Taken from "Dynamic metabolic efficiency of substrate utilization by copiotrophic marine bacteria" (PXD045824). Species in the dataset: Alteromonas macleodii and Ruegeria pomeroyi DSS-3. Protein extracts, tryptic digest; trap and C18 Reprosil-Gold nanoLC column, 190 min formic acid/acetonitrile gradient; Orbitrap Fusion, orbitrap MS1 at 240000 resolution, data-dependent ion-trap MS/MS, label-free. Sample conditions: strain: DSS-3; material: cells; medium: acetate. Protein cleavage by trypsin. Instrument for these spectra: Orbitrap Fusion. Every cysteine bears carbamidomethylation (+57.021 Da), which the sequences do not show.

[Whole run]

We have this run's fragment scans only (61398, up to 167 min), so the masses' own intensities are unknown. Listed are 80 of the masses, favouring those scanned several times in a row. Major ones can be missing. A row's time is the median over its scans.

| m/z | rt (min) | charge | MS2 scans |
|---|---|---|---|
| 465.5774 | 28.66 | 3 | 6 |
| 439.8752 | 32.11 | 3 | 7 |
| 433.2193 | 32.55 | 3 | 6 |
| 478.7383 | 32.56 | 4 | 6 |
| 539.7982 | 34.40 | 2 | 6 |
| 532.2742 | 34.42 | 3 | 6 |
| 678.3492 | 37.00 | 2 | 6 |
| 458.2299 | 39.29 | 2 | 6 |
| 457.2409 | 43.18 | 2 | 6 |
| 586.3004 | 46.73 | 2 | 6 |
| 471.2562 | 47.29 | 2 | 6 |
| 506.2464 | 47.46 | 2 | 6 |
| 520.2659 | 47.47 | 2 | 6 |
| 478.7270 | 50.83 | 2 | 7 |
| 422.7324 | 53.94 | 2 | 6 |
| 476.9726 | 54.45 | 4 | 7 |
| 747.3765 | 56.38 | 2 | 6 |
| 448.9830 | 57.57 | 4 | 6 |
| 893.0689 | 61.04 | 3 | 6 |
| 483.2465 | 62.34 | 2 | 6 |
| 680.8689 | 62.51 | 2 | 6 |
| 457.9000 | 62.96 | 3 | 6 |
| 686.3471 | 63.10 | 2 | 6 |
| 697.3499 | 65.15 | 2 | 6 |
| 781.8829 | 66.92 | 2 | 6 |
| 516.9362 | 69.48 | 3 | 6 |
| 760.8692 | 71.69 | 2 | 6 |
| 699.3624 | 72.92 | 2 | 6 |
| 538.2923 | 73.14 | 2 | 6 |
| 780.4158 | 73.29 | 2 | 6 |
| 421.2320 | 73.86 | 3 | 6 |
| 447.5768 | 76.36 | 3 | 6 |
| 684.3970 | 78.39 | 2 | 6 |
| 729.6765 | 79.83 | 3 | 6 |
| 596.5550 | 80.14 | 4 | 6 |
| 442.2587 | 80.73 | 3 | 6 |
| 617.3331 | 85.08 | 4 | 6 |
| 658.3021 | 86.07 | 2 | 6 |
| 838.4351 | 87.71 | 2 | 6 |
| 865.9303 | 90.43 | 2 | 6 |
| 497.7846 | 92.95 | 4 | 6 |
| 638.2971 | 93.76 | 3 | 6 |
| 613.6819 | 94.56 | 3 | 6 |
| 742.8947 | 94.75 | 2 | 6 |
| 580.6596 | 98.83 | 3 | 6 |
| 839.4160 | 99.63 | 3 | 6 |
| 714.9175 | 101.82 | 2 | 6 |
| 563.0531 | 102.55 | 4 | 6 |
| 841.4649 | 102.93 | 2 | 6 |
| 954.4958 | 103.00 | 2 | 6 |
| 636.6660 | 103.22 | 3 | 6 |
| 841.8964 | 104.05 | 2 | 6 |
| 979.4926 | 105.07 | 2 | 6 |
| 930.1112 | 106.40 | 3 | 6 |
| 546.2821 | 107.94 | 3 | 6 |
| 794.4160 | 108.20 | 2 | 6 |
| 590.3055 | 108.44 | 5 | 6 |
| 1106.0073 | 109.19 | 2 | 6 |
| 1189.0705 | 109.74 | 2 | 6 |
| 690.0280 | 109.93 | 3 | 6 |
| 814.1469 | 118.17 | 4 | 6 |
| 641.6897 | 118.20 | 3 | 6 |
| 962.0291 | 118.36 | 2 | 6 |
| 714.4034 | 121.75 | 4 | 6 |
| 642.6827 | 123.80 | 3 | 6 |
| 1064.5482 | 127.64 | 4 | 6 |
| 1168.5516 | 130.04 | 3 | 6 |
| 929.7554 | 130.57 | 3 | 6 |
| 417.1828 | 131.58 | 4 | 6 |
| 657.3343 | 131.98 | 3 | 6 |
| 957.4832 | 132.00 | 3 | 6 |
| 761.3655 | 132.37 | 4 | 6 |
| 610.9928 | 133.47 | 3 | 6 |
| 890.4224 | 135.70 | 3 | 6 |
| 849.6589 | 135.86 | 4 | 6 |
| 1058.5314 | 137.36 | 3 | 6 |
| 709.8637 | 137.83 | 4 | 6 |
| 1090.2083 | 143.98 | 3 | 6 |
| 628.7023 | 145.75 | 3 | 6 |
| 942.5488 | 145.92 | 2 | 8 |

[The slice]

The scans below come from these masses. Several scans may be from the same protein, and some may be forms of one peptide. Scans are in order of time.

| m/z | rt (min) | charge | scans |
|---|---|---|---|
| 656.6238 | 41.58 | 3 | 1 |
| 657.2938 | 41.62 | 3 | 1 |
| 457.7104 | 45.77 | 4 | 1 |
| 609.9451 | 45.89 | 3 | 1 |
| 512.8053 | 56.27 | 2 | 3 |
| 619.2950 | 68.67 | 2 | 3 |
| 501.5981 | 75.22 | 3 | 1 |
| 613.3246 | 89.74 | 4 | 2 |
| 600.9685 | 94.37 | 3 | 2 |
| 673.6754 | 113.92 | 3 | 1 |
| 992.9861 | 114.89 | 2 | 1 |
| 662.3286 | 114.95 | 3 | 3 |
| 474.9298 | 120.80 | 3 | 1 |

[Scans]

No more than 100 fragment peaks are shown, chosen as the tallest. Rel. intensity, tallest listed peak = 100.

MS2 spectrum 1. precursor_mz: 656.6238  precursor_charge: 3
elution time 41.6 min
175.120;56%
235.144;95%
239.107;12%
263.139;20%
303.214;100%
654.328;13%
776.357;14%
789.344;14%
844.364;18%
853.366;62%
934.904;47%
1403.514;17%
Suggested sequence: VYEEGRDDVENDEDKR - fairly high
Protein: DNA topoisomerase 1 (topA, Q5LNX4)
Annotation: {"y1": 175.120, "a2": 235.144, "b2": 263.139, "y2": 303.214, "y6": 776.357, "y14-18^2+": 844.364, "y14^2+": 853.366, "y15^2+": 934.904}

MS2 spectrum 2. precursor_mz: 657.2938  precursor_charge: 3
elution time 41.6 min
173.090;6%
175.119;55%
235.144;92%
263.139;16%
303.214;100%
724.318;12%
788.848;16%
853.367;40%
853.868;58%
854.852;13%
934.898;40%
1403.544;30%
Suggested sequence: VYEEGRDDVENDEDKR selected as M+2 - fairly high
Protein: DNA topoisomerase 1 (topA, Q5LNX4)
Annotation: {"y1": 175.119, "a2": 235.144, "b2": 263.139, "y2": 303.214, "y12^2+": 724.318, "y13^2+": 788.848, "y14^2+": 853.367, "y14^2+ isotope": 853.868, "y15^2+": 934.898}

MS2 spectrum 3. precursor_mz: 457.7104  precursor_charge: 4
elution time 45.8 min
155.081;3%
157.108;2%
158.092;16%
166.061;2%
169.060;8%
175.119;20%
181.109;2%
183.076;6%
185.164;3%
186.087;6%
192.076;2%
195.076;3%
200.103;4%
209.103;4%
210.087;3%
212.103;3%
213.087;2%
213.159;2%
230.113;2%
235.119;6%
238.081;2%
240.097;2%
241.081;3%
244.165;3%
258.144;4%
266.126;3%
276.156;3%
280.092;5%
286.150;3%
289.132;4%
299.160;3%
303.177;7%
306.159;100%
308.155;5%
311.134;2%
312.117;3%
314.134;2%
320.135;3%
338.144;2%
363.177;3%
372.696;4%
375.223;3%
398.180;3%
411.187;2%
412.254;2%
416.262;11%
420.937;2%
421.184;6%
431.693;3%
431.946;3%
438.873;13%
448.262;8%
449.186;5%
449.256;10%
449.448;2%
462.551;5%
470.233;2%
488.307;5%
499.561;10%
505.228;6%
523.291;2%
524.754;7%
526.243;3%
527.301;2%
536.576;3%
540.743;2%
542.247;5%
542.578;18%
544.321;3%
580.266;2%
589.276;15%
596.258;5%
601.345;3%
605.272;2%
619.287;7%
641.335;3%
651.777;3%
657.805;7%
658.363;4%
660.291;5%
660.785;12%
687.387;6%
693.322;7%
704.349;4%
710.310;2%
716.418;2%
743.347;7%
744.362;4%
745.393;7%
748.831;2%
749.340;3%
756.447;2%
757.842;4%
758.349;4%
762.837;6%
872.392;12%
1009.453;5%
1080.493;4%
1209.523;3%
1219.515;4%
Suggested sequence: NAQEAHECIRPTDMR - high
Protein: DNA topoisomerase 1 (topA, Q5LNX4)
Annotation: {"y1-18": 157.108, "a2": 158.092, "b2-17": 169.060, "y1": 175.119, "int. AH-28": 181.109, "b2": 186.087, "int. AQ": 200.103, "int. AH": 209.103, "a3": 286.150, "y2-17": 289.132, "y2": 306.159, "int. PTD": 314.134, "int. EAH-18": 320.135, "int. EAH": 338.144, "y3": 421.184, "y10^3+": 438.873, "y11^3+": 462.551, "int. RPTD": 470.233, "y8^2+": 524.754, "y9-18^2+": 580.266, "y9^2+": 589.276, "b10^2+": 605.272, "y5": 619.287, "y10^2+": 657.805, "y11^2+": 693.322, "y12^2+": 757.842, "y12^2+ isotope": 758.349}

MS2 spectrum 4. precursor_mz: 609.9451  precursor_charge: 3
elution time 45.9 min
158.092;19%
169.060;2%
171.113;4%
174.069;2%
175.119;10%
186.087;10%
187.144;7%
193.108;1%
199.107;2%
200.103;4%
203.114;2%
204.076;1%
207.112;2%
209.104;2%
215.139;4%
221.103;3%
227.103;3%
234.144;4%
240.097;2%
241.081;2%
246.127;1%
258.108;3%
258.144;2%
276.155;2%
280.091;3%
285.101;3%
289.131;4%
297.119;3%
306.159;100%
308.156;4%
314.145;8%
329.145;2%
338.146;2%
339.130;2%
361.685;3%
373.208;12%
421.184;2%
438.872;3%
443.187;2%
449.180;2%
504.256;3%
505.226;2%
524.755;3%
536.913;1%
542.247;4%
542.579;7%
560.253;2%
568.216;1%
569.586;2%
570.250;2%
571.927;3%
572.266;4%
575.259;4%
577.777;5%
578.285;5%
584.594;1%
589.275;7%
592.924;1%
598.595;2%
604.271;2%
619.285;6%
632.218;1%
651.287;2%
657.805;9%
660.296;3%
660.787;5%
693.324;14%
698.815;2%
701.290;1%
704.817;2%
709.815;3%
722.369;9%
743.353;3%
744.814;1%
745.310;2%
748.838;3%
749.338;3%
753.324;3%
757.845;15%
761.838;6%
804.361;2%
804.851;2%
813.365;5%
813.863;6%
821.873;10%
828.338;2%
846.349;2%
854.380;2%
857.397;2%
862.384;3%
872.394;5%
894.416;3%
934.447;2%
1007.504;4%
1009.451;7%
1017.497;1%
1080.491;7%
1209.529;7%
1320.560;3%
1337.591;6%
The same neutral mass as scan 3, at another charge and at about the same time. Shared peaks include that scan's y2, y3, y5, y8^2+, y9^2+, y10^2+, y11^2+ and y12^2+.
Suggested sequence: NAQEAHECIRPTDMR - high
Protein: DNA topoisomerase 1 (topA, Q5LNX4)
Annotation: {"a2": 158.092, "b2-17": 169.060, "int. PT-28": 171.113, "y1": 175.119, "b2": 186.087, "int. PT": 199.107, "int. AQ": 200.103, "int. AH": 209.104, "int. QE-18": 240.097, "int. QE": 258.108, "y2-17": 289.131, "b3-17": 297.119, "y2": 306.159, "b3": 314.145, "int. AQE": 329.145, "int. EAH": 338.146, "y3": 421.184, "b4": 443.187, "y8^2+": 524.755, "y14^3+": 571.927, "y14^3+ isotope": 572.266, "y9^2+": 589.275, "p-17^3+": 604.271, "y5": 619.285, "b6": 651.287, "y10^2+": 657.805, "y11^2+": 693.324, "y12-18^2+": 748.838, "y12-17^2+": 749.338, "b13-17^2+": 753.324, "y12^2+": 757.845, "b13^2+": 761.838, "y13-17^2+": 813.365, "y13-17^2+ isotope": 813.863, "y13^2+": 821.873, "y14^2+": 857.397}
Probable second peptide in the scan: HM(ox)MTDLTPEK (2+, m/z 609.78): y2 276.155, b2 285.101, y3 373.208, b5 632.218, b7 846.349, y8 934.447

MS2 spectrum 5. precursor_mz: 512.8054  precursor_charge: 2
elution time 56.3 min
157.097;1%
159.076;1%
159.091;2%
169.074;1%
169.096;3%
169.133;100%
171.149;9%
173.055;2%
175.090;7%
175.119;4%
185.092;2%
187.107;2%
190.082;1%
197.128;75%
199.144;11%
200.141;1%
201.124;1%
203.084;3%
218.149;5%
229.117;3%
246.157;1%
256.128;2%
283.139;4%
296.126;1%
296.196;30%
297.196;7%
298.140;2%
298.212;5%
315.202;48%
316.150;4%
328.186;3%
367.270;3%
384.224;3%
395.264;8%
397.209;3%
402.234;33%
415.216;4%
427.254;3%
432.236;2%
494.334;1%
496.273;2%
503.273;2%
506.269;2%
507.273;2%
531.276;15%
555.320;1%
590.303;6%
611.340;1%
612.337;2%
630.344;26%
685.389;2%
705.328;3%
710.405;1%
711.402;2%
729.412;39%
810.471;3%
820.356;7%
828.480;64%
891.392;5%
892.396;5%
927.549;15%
Suggested sequence: PVVVVESPAK - high
Protein: DNA topoisomerase 1 (topA, Q5LNX4)
Annotation: {"int. SP-28": 157.097, "int. PA": 169.096, "a2": 169.133, "int. VV-28": 171.149, "int. SP": 185.092, "b2": 197.128, "int. VV": 199.144, "y2-18": 200.141, "y2-17": 201.124, "y2": 218.149, "int. VE": 229.117, "int. SPA": 256.128, "b3": 296.196, "int. VES-18": 298.140, "int. VVV": 298.212, "y3": 315.202, "int. VES": 316.150, "int. VVE": 328.186, "a4": 367.270, "y4-18": 384.224, "b4": 395.264, "y4": 402.234, "int. VVES": 415.216, "int. VVVE": 427.254, "b5": 494.334, "y5": 531.276, "y6-18": 612.337, "y6": 630.344, "b7": 710.405, "y7-18": 711.402, "y7": 729.412, "y8-18": 810.471, "y8": 828.480, "y9": 927.549}

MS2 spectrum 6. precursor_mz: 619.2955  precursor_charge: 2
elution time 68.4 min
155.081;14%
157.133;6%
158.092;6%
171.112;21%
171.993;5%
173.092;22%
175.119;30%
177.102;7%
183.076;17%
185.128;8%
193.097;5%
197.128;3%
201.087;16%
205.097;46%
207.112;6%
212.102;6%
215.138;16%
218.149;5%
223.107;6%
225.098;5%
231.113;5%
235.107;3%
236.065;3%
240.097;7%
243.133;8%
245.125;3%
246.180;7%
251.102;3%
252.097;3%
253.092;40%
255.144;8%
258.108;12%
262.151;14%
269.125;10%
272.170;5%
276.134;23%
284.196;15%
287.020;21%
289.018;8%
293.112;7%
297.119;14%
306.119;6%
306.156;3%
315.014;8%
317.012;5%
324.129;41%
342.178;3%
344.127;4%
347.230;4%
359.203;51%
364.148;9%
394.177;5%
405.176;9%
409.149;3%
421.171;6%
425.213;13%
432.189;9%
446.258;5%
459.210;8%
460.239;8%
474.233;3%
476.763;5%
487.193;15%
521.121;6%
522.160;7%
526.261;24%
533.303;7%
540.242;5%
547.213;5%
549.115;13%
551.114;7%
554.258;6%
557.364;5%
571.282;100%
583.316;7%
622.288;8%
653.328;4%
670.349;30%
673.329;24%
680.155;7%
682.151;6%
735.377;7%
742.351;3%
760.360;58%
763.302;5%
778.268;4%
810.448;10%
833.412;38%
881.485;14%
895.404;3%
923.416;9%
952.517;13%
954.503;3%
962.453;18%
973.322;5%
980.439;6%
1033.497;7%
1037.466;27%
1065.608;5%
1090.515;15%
Suggested sequence: FGAEYVPDSPR - high
Protein: DNA topoisomerase 1 (topA, Q5LNX4)
Annotation: {"y1-17": 158.092, "y1": 175.119, "a2": 177.102, "b2": 205.097, "y2-17": 255.144, "y2": 272.170, "b3": 276.134, "y3-17": 342.178, "y3": 359.203, "int. AEY": 364.148, "b4": 405.176, "int. GAEY": 421.171, "y4": 474.233, "y5-17": 554.258, "y5": 571.282, "y6-17": 653.328, "y6": 670.349, "y7": 833.412, "y8": 962.453, "y9": 1033.497, "y10": 1090.515}
Probable second peptide in the scan: EAGGYSFTYSR (2+, m/z 619.27): b2 201.087, b3 258.108, y2 262.151, y3 425.213, y4 526.261, y5 673.329, y6 760.360, y9 1037.466

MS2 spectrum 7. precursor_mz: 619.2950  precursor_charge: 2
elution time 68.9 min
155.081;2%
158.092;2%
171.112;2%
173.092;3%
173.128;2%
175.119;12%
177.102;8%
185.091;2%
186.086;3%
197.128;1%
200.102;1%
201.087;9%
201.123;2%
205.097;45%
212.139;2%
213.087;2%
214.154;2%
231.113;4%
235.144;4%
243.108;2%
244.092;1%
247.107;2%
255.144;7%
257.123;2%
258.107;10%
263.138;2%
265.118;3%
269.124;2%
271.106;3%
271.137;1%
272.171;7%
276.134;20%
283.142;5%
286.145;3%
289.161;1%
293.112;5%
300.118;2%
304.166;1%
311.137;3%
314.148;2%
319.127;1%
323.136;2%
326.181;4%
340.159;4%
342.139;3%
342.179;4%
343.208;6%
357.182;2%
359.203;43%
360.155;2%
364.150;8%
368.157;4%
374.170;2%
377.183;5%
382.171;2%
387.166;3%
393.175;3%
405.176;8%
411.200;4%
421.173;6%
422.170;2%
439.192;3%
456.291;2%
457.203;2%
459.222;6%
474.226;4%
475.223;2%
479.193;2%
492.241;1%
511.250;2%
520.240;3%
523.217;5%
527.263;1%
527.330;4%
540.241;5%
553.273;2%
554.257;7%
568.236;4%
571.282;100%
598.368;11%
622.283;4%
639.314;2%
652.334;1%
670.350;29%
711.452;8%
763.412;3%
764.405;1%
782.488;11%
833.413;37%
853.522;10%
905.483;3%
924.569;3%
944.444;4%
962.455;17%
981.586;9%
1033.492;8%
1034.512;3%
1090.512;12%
Same precursor as scan 6. Shared peaks include scan 6's y3, y4, y5, y6, y7, y8, y9 and y10.
Suggested sequence: FGAEYVPDSPR - high
Protein: DNA topoisomerase 1 (topA, Q5LNX4)
Annotation: {"y1-17": 158.092, "int. AE-28": 173.092, "y1": 175.119, "a2": 177.102, "int. SP": 185.091, "int. VP": 197.128, "int. AE": 201.087, "b2": 205.097, "int. PD": 213.087, "int. YV-28": 235.144, "y2-17": 255.144, "int. GAE": 258.107, "int. YV": 263.138, "int. EY-28": 265.118, "y2": 272.171, "b3": 276.134, "y5^2+": 286.145, "int. EY": 293.112, "int. PDS": 300.118, "y3-17": 342.179, "y3": 359.203, "int. AEY": 364.150, "a4": 377.183, "b4-18": 387.166, "b4": 405.176, "int. GAEY": 421.173, "y4-17": 457.203, "y4": 474.226, "a5": 540.241, "y5-18": 553.273, "y5-17": 554.257, "b5": 568.236, "y5": 571.282, "y6-18": 652.334, "y6": 670.350, "y7": 833.413, "y8-18": 944.444, "y8": 962.455, "y9": 1033.492, "y10": 1090.512}

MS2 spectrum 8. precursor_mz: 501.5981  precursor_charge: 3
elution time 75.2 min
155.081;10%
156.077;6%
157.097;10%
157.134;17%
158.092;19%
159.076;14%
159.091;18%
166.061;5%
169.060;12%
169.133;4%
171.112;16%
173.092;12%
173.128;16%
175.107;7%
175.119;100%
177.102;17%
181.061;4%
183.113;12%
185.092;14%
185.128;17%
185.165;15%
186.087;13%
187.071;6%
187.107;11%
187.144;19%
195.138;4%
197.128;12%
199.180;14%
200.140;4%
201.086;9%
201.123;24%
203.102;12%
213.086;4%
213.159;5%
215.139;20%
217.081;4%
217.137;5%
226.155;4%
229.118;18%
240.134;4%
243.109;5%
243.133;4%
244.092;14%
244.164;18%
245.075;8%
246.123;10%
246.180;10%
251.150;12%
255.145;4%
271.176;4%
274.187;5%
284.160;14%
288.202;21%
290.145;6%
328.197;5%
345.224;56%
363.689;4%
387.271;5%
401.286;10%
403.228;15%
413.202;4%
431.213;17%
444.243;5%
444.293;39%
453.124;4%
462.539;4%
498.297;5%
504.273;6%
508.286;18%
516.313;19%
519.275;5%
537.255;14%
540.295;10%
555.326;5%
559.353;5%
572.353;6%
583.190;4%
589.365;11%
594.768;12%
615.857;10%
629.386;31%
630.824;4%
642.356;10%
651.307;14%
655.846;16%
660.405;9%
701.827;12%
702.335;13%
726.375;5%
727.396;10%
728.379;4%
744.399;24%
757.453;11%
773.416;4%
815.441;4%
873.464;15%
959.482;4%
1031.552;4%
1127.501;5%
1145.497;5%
Suggested sequence: TTVEIGSADGQVGLR - high
Protein: DNA topoisomerase 1 (topA, Q5LNX4)
Annotation: {"y1-17": 158.092, "a2": 175.107, "y1": 175.119, "b2-18": 185.092, "b2": 203.102, "y2-17": 271.176, "b3-18": 284.160, "y2": 288.202, "y3-17": 328.197, "y3": 345.224, "b4-18": 413.202, "b4": 431.213, "y4": 444.293, "y5-17": 555.326, "y5": 572.353, "y7": 744.399, "y8": 815.441, "y10": 959.482}
Probable second peptide in the scan: GADELELVR (2+, m/z 501.27): b3 244.092, y2 274.187, y3 387.271, y4 516.313, y7 873.464

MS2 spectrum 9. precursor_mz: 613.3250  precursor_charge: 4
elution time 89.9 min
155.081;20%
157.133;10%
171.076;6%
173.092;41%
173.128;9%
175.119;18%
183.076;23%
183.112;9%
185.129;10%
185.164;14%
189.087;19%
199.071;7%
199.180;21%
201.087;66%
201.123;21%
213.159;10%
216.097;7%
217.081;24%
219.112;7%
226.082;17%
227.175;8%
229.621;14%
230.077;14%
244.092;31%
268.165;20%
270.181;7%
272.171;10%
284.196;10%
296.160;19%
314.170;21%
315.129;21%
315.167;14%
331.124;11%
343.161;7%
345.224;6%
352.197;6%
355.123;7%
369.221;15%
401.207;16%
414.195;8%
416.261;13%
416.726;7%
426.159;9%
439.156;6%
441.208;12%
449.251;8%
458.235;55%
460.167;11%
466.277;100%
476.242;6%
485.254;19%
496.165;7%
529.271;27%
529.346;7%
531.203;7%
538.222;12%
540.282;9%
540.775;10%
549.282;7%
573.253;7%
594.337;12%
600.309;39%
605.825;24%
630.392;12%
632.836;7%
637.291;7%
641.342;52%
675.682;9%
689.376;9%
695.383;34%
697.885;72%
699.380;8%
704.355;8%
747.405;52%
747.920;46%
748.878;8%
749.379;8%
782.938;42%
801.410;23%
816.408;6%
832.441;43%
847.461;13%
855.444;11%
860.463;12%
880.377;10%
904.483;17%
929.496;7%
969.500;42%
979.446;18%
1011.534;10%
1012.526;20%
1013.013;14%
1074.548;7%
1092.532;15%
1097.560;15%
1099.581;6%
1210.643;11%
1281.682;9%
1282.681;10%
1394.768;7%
Suggested sequence: EAILSENEAVLALQHHTQPPPR - high
Protein: DNA topoisomerase 1 (topA, Q5LNX4)
Annotation: {"int. AI-28": 157.133, "a2": 173.092, "int. LS-28": 173.128, "y1": 175.119, "b2-18": 183.076, "int. LS-18": 183.112, "int. AI": 185.129, "int. VL-28": 185.164, "int. SE-28": 189.087, "int. SE-18": 199.071, "int. IL-28": 199.180, "b2": 201.087, "int. LS": 201.123, "int. VL": 213.159, "int. EN-28": 216.097, "int. SE": 217.081, "int. EN-18": 226.082, "int. IL": 227.175, "int. EN": 244.092, "y2": 272.171, "int. AVL": 284.196, "b3-18": 296.160, "b3": 314.170, "int. NEA": 315.129, "int. SEN": 331.124, "y3-17": 352.197, "y3": 369.221, "int. NEAV": 414.195, "y7^2+": 416.726, "y4-17": 449.251, "int. SENE": 460.167, "y4": 466.277, "y8^2+": 485.254, "y9-18^2+": 540.282, "y9-17^2+": 540.775, "y9^2+": 549.282, "y5": 594.337, "y10^2+": 605.825, "y11-17^2+": 632.836, "y11^2+": 641.342, "y12-17^2+": 689.376, "y6": 695.383, "y12^2+": 697.885, "y14^2+": 782.938, "b15-17^2+": 801.410, "y7": 832.441, "y15^2+": 847.461, "y16^2+": 904.483, "y8": 969.500, "y18^2+": 1012.526, "y9": 1097.560, "y10": 1210.643, "y11": 1281.682, "y11 isotope": 1282.681, "y12": 1394.768}
Probable second peptide in the scan: EVLQHEEDDITLAGLR (3+, m/z 613.32): y3 345.224, y4 416.261, y5 529.346, y6 630.392

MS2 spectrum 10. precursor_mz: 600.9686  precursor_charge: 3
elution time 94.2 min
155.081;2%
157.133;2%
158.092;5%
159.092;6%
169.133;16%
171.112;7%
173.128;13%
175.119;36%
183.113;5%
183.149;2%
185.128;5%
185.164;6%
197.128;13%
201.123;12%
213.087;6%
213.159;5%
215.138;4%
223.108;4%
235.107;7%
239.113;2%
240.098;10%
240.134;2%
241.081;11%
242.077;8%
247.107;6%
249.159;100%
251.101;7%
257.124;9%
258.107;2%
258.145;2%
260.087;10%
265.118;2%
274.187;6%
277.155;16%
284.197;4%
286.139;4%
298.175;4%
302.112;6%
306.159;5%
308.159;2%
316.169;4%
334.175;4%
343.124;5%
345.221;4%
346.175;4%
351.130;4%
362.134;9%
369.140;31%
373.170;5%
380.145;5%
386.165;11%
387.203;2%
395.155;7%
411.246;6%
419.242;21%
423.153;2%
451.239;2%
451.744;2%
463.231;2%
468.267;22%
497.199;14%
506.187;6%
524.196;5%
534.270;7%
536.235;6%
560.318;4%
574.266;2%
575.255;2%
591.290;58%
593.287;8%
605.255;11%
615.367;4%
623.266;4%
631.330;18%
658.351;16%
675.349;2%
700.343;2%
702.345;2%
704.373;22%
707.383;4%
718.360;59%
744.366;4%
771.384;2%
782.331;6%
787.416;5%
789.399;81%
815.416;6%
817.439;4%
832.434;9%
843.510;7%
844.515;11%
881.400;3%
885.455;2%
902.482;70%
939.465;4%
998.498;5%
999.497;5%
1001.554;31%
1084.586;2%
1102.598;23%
Suggested sequence: YLGSDYTVLASYGHVR - high
Protein: DNA topoisomerase 1 (topA, Q5LNX4)
Annotation: {"int. LA-28": 157.133, "y1-17": 158.092, "int. LG": 171.112, "int. TV-28": 173.128, "y1": 175.119, "int. TV-18": 183.113, "int. LA": 185.128, "int. VL-28": 185.164, "int. TV": 201.123, "int. VL": 213.159, "int. SY-28": 223.108, "int. LGS-18": 240.134, "int. GSD-18": 242.077, "int. YT-18": 247.107, "a2": 249.159, "int. SY": 251.101, "int. LGS": 258.145, "int. GSD": 260.087, "int. YT": 265.118, "y2": 274.187, "b2": 277.155, "int. VLA": 284.197, "y5^2+": 316.169, "b3": 334.175, "int. DYT-18": 362.134, "int. LGSD": 373.170, "int. DYT": 380.145, "y3": 411.246, "int. GSDY": 423.153, "y4-17": 451.239, "y8^2+": 451.744, "y4": 468.267, "b5": 536.235, "y5": 631.330, "y6": 718.360, "y7-18": 771.384, "b7-18": 782.331, "y7": 789.399, "b8-18": 881.400, "y8-17": 885.455, "y8": 902.482, "y9": 1001.554, "y10-18": 1084.586, "y10": 1102.598}

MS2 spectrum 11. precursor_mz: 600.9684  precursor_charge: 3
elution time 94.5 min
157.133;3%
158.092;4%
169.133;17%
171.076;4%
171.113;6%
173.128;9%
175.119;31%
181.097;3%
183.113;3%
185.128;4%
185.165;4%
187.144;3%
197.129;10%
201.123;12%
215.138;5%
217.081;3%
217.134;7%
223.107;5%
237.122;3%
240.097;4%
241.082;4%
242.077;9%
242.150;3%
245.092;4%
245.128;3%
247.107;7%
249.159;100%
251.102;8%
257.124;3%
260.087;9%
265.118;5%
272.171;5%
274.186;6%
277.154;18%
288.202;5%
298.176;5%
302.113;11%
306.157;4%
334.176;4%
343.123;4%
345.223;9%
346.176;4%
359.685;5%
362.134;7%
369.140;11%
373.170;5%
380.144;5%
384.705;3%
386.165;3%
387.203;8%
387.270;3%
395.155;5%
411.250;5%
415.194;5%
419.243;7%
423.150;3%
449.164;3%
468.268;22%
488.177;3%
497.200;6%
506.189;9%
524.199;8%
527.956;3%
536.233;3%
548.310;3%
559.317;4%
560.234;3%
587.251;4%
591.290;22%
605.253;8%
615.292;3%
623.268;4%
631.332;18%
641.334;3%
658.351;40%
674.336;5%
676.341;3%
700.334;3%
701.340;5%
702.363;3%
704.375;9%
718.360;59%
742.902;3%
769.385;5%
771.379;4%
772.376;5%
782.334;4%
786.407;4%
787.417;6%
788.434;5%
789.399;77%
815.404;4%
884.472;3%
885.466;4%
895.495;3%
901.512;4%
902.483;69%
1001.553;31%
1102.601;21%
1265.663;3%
The same precursor as scan 10 and at about the same time. The peaks in common include scan 10's y3, y4, y5, y6, y7, y8, y9 and y10.
Suggested sequence: YLGSDYTVLASYGHVR - high
Protein: DNA topoisomerase 1 (topA, Q5LNX4)
Annotation: {"int. LA-28": 157.133, "y1-17": 158.092, "int. LG": 171.113, "int. TV-28": 173.128, "y1": 175.119, "int. TV-18": 183.113, "int. LA": 185.128, "int. TV": 201.123, "int. SY-28": 223.107, "int. YT-28": 237.122, "int. GSD-18": 242.077, "int. YT-18": 247.107, "a2": 249.159, "int. SY": 251.102, "int. GSD": 260.087, "int. YT": 265.118, "y2": 274.186, "b2": 277.154, "b3": 334.176, "y6^2+": 359.685, "int. DYT-18": 362.134, "int. LGSD": 373.170, "int. DYT": 380.144, "y3": 411.250, "int. GSDY": 423.150, "y4": 468.268, "b5": 536.233, "y5": 631.332, "y6-17": 701.340, "y6": 718.360, "y7-17": 772.376, "b7-18": 782.334, "y7": 789.399, "y8-18": 884.472, "y8-17": 885.466, "y8": 902.483, "y9": 1001.553, "y10": 1102.601, "y11": 1265.663}

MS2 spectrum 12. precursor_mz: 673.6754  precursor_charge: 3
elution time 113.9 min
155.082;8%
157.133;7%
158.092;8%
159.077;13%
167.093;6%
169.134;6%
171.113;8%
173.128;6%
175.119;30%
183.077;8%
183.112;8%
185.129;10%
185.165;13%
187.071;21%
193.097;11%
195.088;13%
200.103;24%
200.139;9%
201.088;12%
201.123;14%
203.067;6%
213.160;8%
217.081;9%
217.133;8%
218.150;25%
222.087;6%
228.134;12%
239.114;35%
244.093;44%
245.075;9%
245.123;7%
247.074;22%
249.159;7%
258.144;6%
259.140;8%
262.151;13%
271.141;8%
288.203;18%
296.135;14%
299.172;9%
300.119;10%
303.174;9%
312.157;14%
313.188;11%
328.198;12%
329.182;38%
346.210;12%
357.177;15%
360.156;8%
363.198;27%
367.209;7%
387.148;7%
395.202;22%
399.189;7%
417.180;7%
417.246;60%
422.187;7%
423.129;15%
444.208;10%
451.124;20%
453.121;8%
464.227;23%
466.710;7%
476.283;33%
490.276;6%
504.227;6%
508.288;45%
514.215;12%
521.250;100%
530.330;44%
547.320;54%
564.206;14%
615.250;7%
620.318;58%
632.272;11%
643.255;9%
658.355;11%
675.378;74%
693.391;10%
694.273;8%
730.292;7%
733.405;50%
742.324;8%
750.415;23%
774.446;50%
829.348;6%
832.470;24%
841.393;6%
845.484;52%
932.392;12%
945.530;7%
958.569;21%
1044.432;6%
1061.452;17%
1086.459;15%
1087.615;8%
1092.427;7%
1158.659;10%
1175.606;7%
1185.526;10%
Suggested sequence: MDISNATQAELAVQAITSR - high
Protein: DNA topoisomerase 1 (topA, Q5LNX4)
Annotation: {"y1-17": 158.092, "y1": 175.119, "y2-17": 245.123, "b2": 247.074, "y2": 262.151, "int. AVQ": 299.172, "int. QAI": 313.188, "b3": 360.156, "y3": 363.198, "y4": 476.283, "y5": 547.320, "b6-17": 615.250, "b6": 632.272, "y6-17": 658.355, "y6": 675.378, "y7": 774.446, "y8": 845.484, "y9": 958.569, "b10-17": 1044.432, "b10": 1061.452, "y10": 1087.615}
Probable second peptide in the scan: DAGISPSDVDEVVLVGGMTR (3+, m/z 673.00): b2 187.071, b3 244.093, b4 357.177, b5 444.208, y4 464.227, y5 521.250, y6 620.318, y7 733.405, y8 832.470, b11 1086.459, y11 1175.606, b12 1185.526

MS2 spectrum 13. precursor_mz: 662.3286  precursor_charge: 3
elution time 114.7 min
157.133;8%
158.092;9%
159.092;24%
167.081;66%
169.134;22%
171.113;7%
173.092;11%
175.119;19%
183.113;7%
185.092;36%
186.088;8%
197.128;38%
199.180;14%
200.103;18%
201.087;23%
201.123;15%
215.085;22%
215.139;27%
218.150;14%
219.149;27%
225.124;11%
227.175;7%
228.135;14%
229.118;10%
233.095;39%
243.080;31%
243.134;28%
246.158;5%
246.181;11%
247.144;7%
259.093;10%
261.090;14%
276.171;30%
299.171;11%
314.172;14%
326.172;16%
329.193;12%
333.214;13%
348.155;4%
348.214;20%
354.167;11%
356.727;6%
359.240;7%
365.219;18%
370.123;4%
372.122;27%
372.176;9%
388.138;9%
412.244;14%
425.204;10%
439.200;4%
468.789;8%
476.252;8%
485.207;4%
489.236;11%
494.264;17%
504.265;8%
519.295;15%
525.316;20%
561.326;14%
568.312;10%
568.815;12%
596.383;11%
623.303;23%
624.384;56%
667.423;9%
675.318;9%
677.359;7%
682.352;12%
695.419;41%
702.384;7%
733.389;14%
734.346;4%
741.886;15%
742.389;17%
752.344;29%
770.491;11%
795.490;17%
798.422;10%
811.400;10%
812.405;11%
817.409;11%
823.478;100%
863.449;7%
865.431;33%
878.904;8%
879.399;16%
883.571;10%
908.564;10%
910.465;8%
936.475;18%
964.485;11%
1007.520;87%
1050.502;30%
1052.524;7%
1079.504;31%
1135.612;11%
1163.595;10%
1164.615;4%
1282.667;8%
Suggested sequence: EMEIEAFKPVEYWSVK - high
Protein: DNA topoisomerase 1 (topA, Q5LNX4)
Annotation: {"immonium W": 159.092, "a2": 233.095, "b2-18": 243.080, "y2": 246.181, "b2": 261.090, "int. IEA": 314.172, "int. PVE": 326.172, "y3": 333.214, "int. EAF": 348.155, "int. EIE-18": 354.167, "b3-18": 372.122, "int. EIE": 372.176, "int. EAFK": 476.252, "b4-18": 485.207, "int. PVEY": 489.236, "y8^2+": 504.265, "y4": 519.295, "y9^2+": 568.312, "y9^2+ isotope": 568.815, "int. PVEYW": 675.318, "y11^2+": 677.359, "y5": 682.352, "y12^2+": 741.886, "y12^2+ isotope": 742.389, "y13^2+": 798.422, "y6": 811.400, "y7": 910.465, "y8": 1007.520, "y9": 1135.612, "y10": 1282.667}
Probable second peptide in the scan: ATRPVVAQINALEEEFAK (3+, m/z 662.69): b2 173.092, y2 218.150, b3 329.193, y3 365.219, y4 494.264, b5 525.316, y5 623.303, b6 624.384, b7 695.419, y6 752.344, b8 823.478, y7 865.431, y10 1163.595

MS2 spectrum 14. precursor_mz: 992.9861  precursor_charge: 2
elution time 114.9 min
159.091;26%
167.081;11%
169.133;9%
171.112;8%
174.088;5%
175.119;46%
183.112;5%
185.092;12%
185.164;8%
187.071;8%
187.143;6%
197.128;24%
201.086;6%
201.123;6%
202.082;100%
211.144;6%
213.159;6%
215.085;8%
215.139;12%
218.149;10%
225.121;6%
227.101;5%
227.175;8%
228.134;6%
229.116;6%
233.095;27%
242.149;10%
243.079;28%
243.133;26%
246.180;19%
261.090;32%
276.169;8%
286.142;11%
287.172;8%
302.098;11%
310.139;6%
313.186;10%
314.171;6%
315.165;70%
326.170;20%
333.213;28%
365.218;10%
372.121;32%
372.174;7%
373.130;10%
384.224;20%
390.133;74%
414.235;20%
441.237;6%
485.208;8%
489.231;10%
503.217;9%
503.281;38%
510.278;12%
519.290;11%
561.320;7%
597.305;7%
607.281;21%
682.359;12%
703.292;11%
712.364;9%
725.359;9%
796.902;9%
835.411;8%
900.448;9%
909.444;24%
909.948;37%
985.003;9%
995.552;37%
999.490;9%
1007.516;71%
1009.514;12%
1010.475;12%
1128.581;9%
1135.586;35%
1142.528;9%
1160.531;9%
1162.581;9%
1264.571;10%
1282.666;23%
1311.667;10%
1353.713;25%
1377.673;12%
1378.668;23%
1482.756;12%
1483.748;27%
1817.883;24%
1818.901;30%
Same neutral mass as scan 13, in a different charge state and at about the same time. Shared peaks include that scan's b2, y2, y3, y4, y5, y8 and y10.
Suggested sequence: EMEIEAFKPVEYWSVK - high
Protein: DNA topoisomerase 1 (topA, Q5LNX4)
Annotation: {"immonium W": 159.091, "a2": 233.095, "b2-18": 243.079, "y2": 246.180, "b2": 261.090, "int. IEA": 314.171, "int. PVE": 326.170, "y3": 333.213, "b3-18": 372.121, "int. EIE": 372.174, "b3": 390.133, "b4-18": 485.208, "int. PVEY": 489.231, "b4": 503.217, "y4": 519.290, "y5": 682.359, "b6": 703.292, "y8": 1007.516, "y10": 1282.666, "y11": 1353.713, "y12": 1482.756}

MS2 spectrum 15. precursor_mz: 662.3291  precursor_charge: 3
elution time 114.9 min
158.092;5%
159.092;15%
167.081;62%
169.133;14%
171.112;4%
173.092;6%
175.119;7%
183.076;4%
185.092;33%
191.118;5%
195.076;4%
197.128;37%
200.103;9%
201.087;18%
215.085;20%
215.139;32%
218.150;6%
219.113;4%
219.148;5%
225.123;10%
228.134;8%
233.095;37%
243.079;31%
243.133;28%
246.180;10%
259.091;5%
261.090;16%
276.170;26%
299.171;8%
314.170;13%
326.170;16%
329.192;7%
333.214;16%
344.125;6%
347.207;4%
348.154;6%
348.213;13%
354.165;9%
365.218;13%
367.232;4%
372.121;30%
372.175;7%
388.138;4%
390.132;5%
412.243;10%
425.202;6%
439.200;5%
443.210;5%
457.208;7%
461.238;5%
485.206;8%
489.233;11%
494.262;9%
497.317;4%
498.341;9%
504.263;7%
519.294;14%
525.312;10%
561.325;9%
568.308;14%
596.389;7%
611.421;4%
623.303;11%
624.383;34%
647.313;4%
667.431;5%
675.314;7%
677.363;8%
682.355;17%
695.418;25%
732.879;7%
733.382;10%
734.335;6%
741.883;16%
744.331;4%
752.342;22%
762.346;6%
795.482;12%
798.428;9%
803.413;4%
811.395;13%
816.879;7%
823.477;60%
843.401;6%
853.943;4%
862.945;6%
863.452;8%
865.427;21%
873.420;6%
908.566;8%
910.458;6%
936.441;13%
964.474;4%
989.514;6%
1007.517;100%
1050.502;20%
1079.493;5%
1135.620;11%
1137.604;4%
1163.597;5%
The same precursor as scan 13 and at about the same time. Shared peaks include scan 13's y7, y8, y8^2+, y9, y9^2+, y11^2+, y12^2+ and y13^2+.
Suggested sequence: EMEIEAFKPVEYWSVK - high
Protein: DNA topoisomerase 1 (topA, Q5LNX4)
Annotation: {"immonium W": 159.092, "a2": 233.095, "b2-18": 243.079, "y2": 246.180, "b2": 261.090, "int. IEA": 314.170, "int. PVE": 326.170, "y3": 333.214, "int. AFK": 347.207, "int. EAF": 348.154, "int. EIE-18": 354.165, "b3-18": 372.121, "int. EIE": 372.175, "b3": 390.132, "int. EIEA": 443.210, "int. IEAF": 461.238, "b4-18": 485.206, "int. PVEY": 489.233, "y8^2+": 504.263, "y4": 519.294, "y9^2+": 568.308, "int. PVEYW": 675.314, "y11^2+": 677.363, "y5": 682.355, "y12-18^2+": 732.879, "y12-18^2+ isotope": 733.382, "y12^2+": 741.883, "int. PVEYWS": 762.346, "y13^2+": 798.428, "y6": 811.395, "y14-18^2+": 853.943, "y14^2+": 862.945, "y14^2+ isotope": 863.452, "y7": 910.458, "y8-18": 989.514, "y8": 1007.517, "y9": 1135.620}
Probable second peptide in the scan: ATRPVVAQINALEEEFAK (3+, m/z 662.69): b2 173.092, y2 218.150, b3 329.192, y3 365.218, y4 494.262, b5 525.312, y5 623.303, b6 624.383, b7 695.418, y6 752.342, b8 823.477, y7 865.427, y9 1050.502, y10 1163.597

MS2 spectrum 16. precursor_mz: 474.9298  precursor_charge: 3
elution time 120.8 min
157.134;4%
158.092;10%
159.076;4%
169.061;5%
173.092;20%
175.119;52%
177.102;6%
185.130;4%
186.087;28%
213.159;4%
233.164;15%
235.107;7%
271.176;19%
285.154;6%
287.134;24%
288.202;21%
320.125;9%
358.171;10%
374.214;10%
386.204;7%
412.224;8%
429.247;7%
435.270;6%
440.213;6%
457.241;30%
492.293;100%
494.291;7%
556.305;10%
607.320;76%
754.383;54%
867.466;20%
Suggested sequence: ATGQVVLFDGFLR - high
Protein: DNA topoisomerase 1 (topA, Q5LNX4)
Annotation: {"y1-17": 158.092, "int. TG": 159.076, "b2": 173.092, "y1": 175.119, "int. GQ": 186.087, "int. VL": 213.159, "y2-17": 271.176, "int. GQV": 285.154, "int. TGQ": 287.134, "y2": 288.202, "int. FDG": 320.125, "b4": 358.171, "int. TGQV": 386.204, "a5": 429.247, "y3": 435.270, "b5-17": 440.213, "b5": 457.241, "y4": 492.293, "b6": 556.305, "y5": 607.320, "y6": 754.383, "y7": 867.466}

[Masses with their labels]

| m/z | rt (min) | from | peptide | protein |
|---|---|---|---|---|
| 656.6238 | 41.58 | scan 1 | VYEEGRDDVENDEDKR | topA |
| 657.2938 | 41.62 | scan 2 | VYEEGRDDVENDEDKR selected as M+2 | topA |
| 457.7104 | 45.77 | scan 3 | NAQEAHECIRPTDMR | topA |
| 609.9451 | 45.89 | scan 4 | NAQEAHECIRPTDMR | topA |
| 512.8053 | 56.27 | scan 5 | PVVVVESPAK | topA |
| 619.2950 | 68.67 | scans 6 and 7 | FGAEYVPDSPR | topA |
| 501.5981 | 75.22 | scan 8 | TTVEIGSADGQVGLR | topA |
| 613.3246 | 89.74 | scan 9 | EAILSENEAVLALQHHTQPPPR | topA |
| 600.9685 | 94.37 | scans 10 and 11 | YLGSDYTVLASYGHVR | topA |
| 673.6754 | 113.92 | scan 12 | MDISNATQAELAVQAITSR | topA |
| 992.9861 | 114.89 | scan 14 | EMEIEAFKPVEYWSVK | topA |
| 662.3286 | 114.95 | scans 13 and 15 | EMEIEAFKPVEYWSVK | topA |
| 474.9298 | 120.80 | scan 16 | ATGQVVLFDGFLR | topA |

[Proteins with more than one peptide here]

- Scans 1, 2, 3, 4, 5, 6, 7, 8, 9, 10, 11, 12, 13, 14, 15 and 16: 10 peptides of DNA topoisomerase 1 (topA, Q5LNX4). These scans cover residues 2-11, 18-33, 182-197, 223-241, 320-330, 338-352, 389-432 and 471-492 of its 880 residues.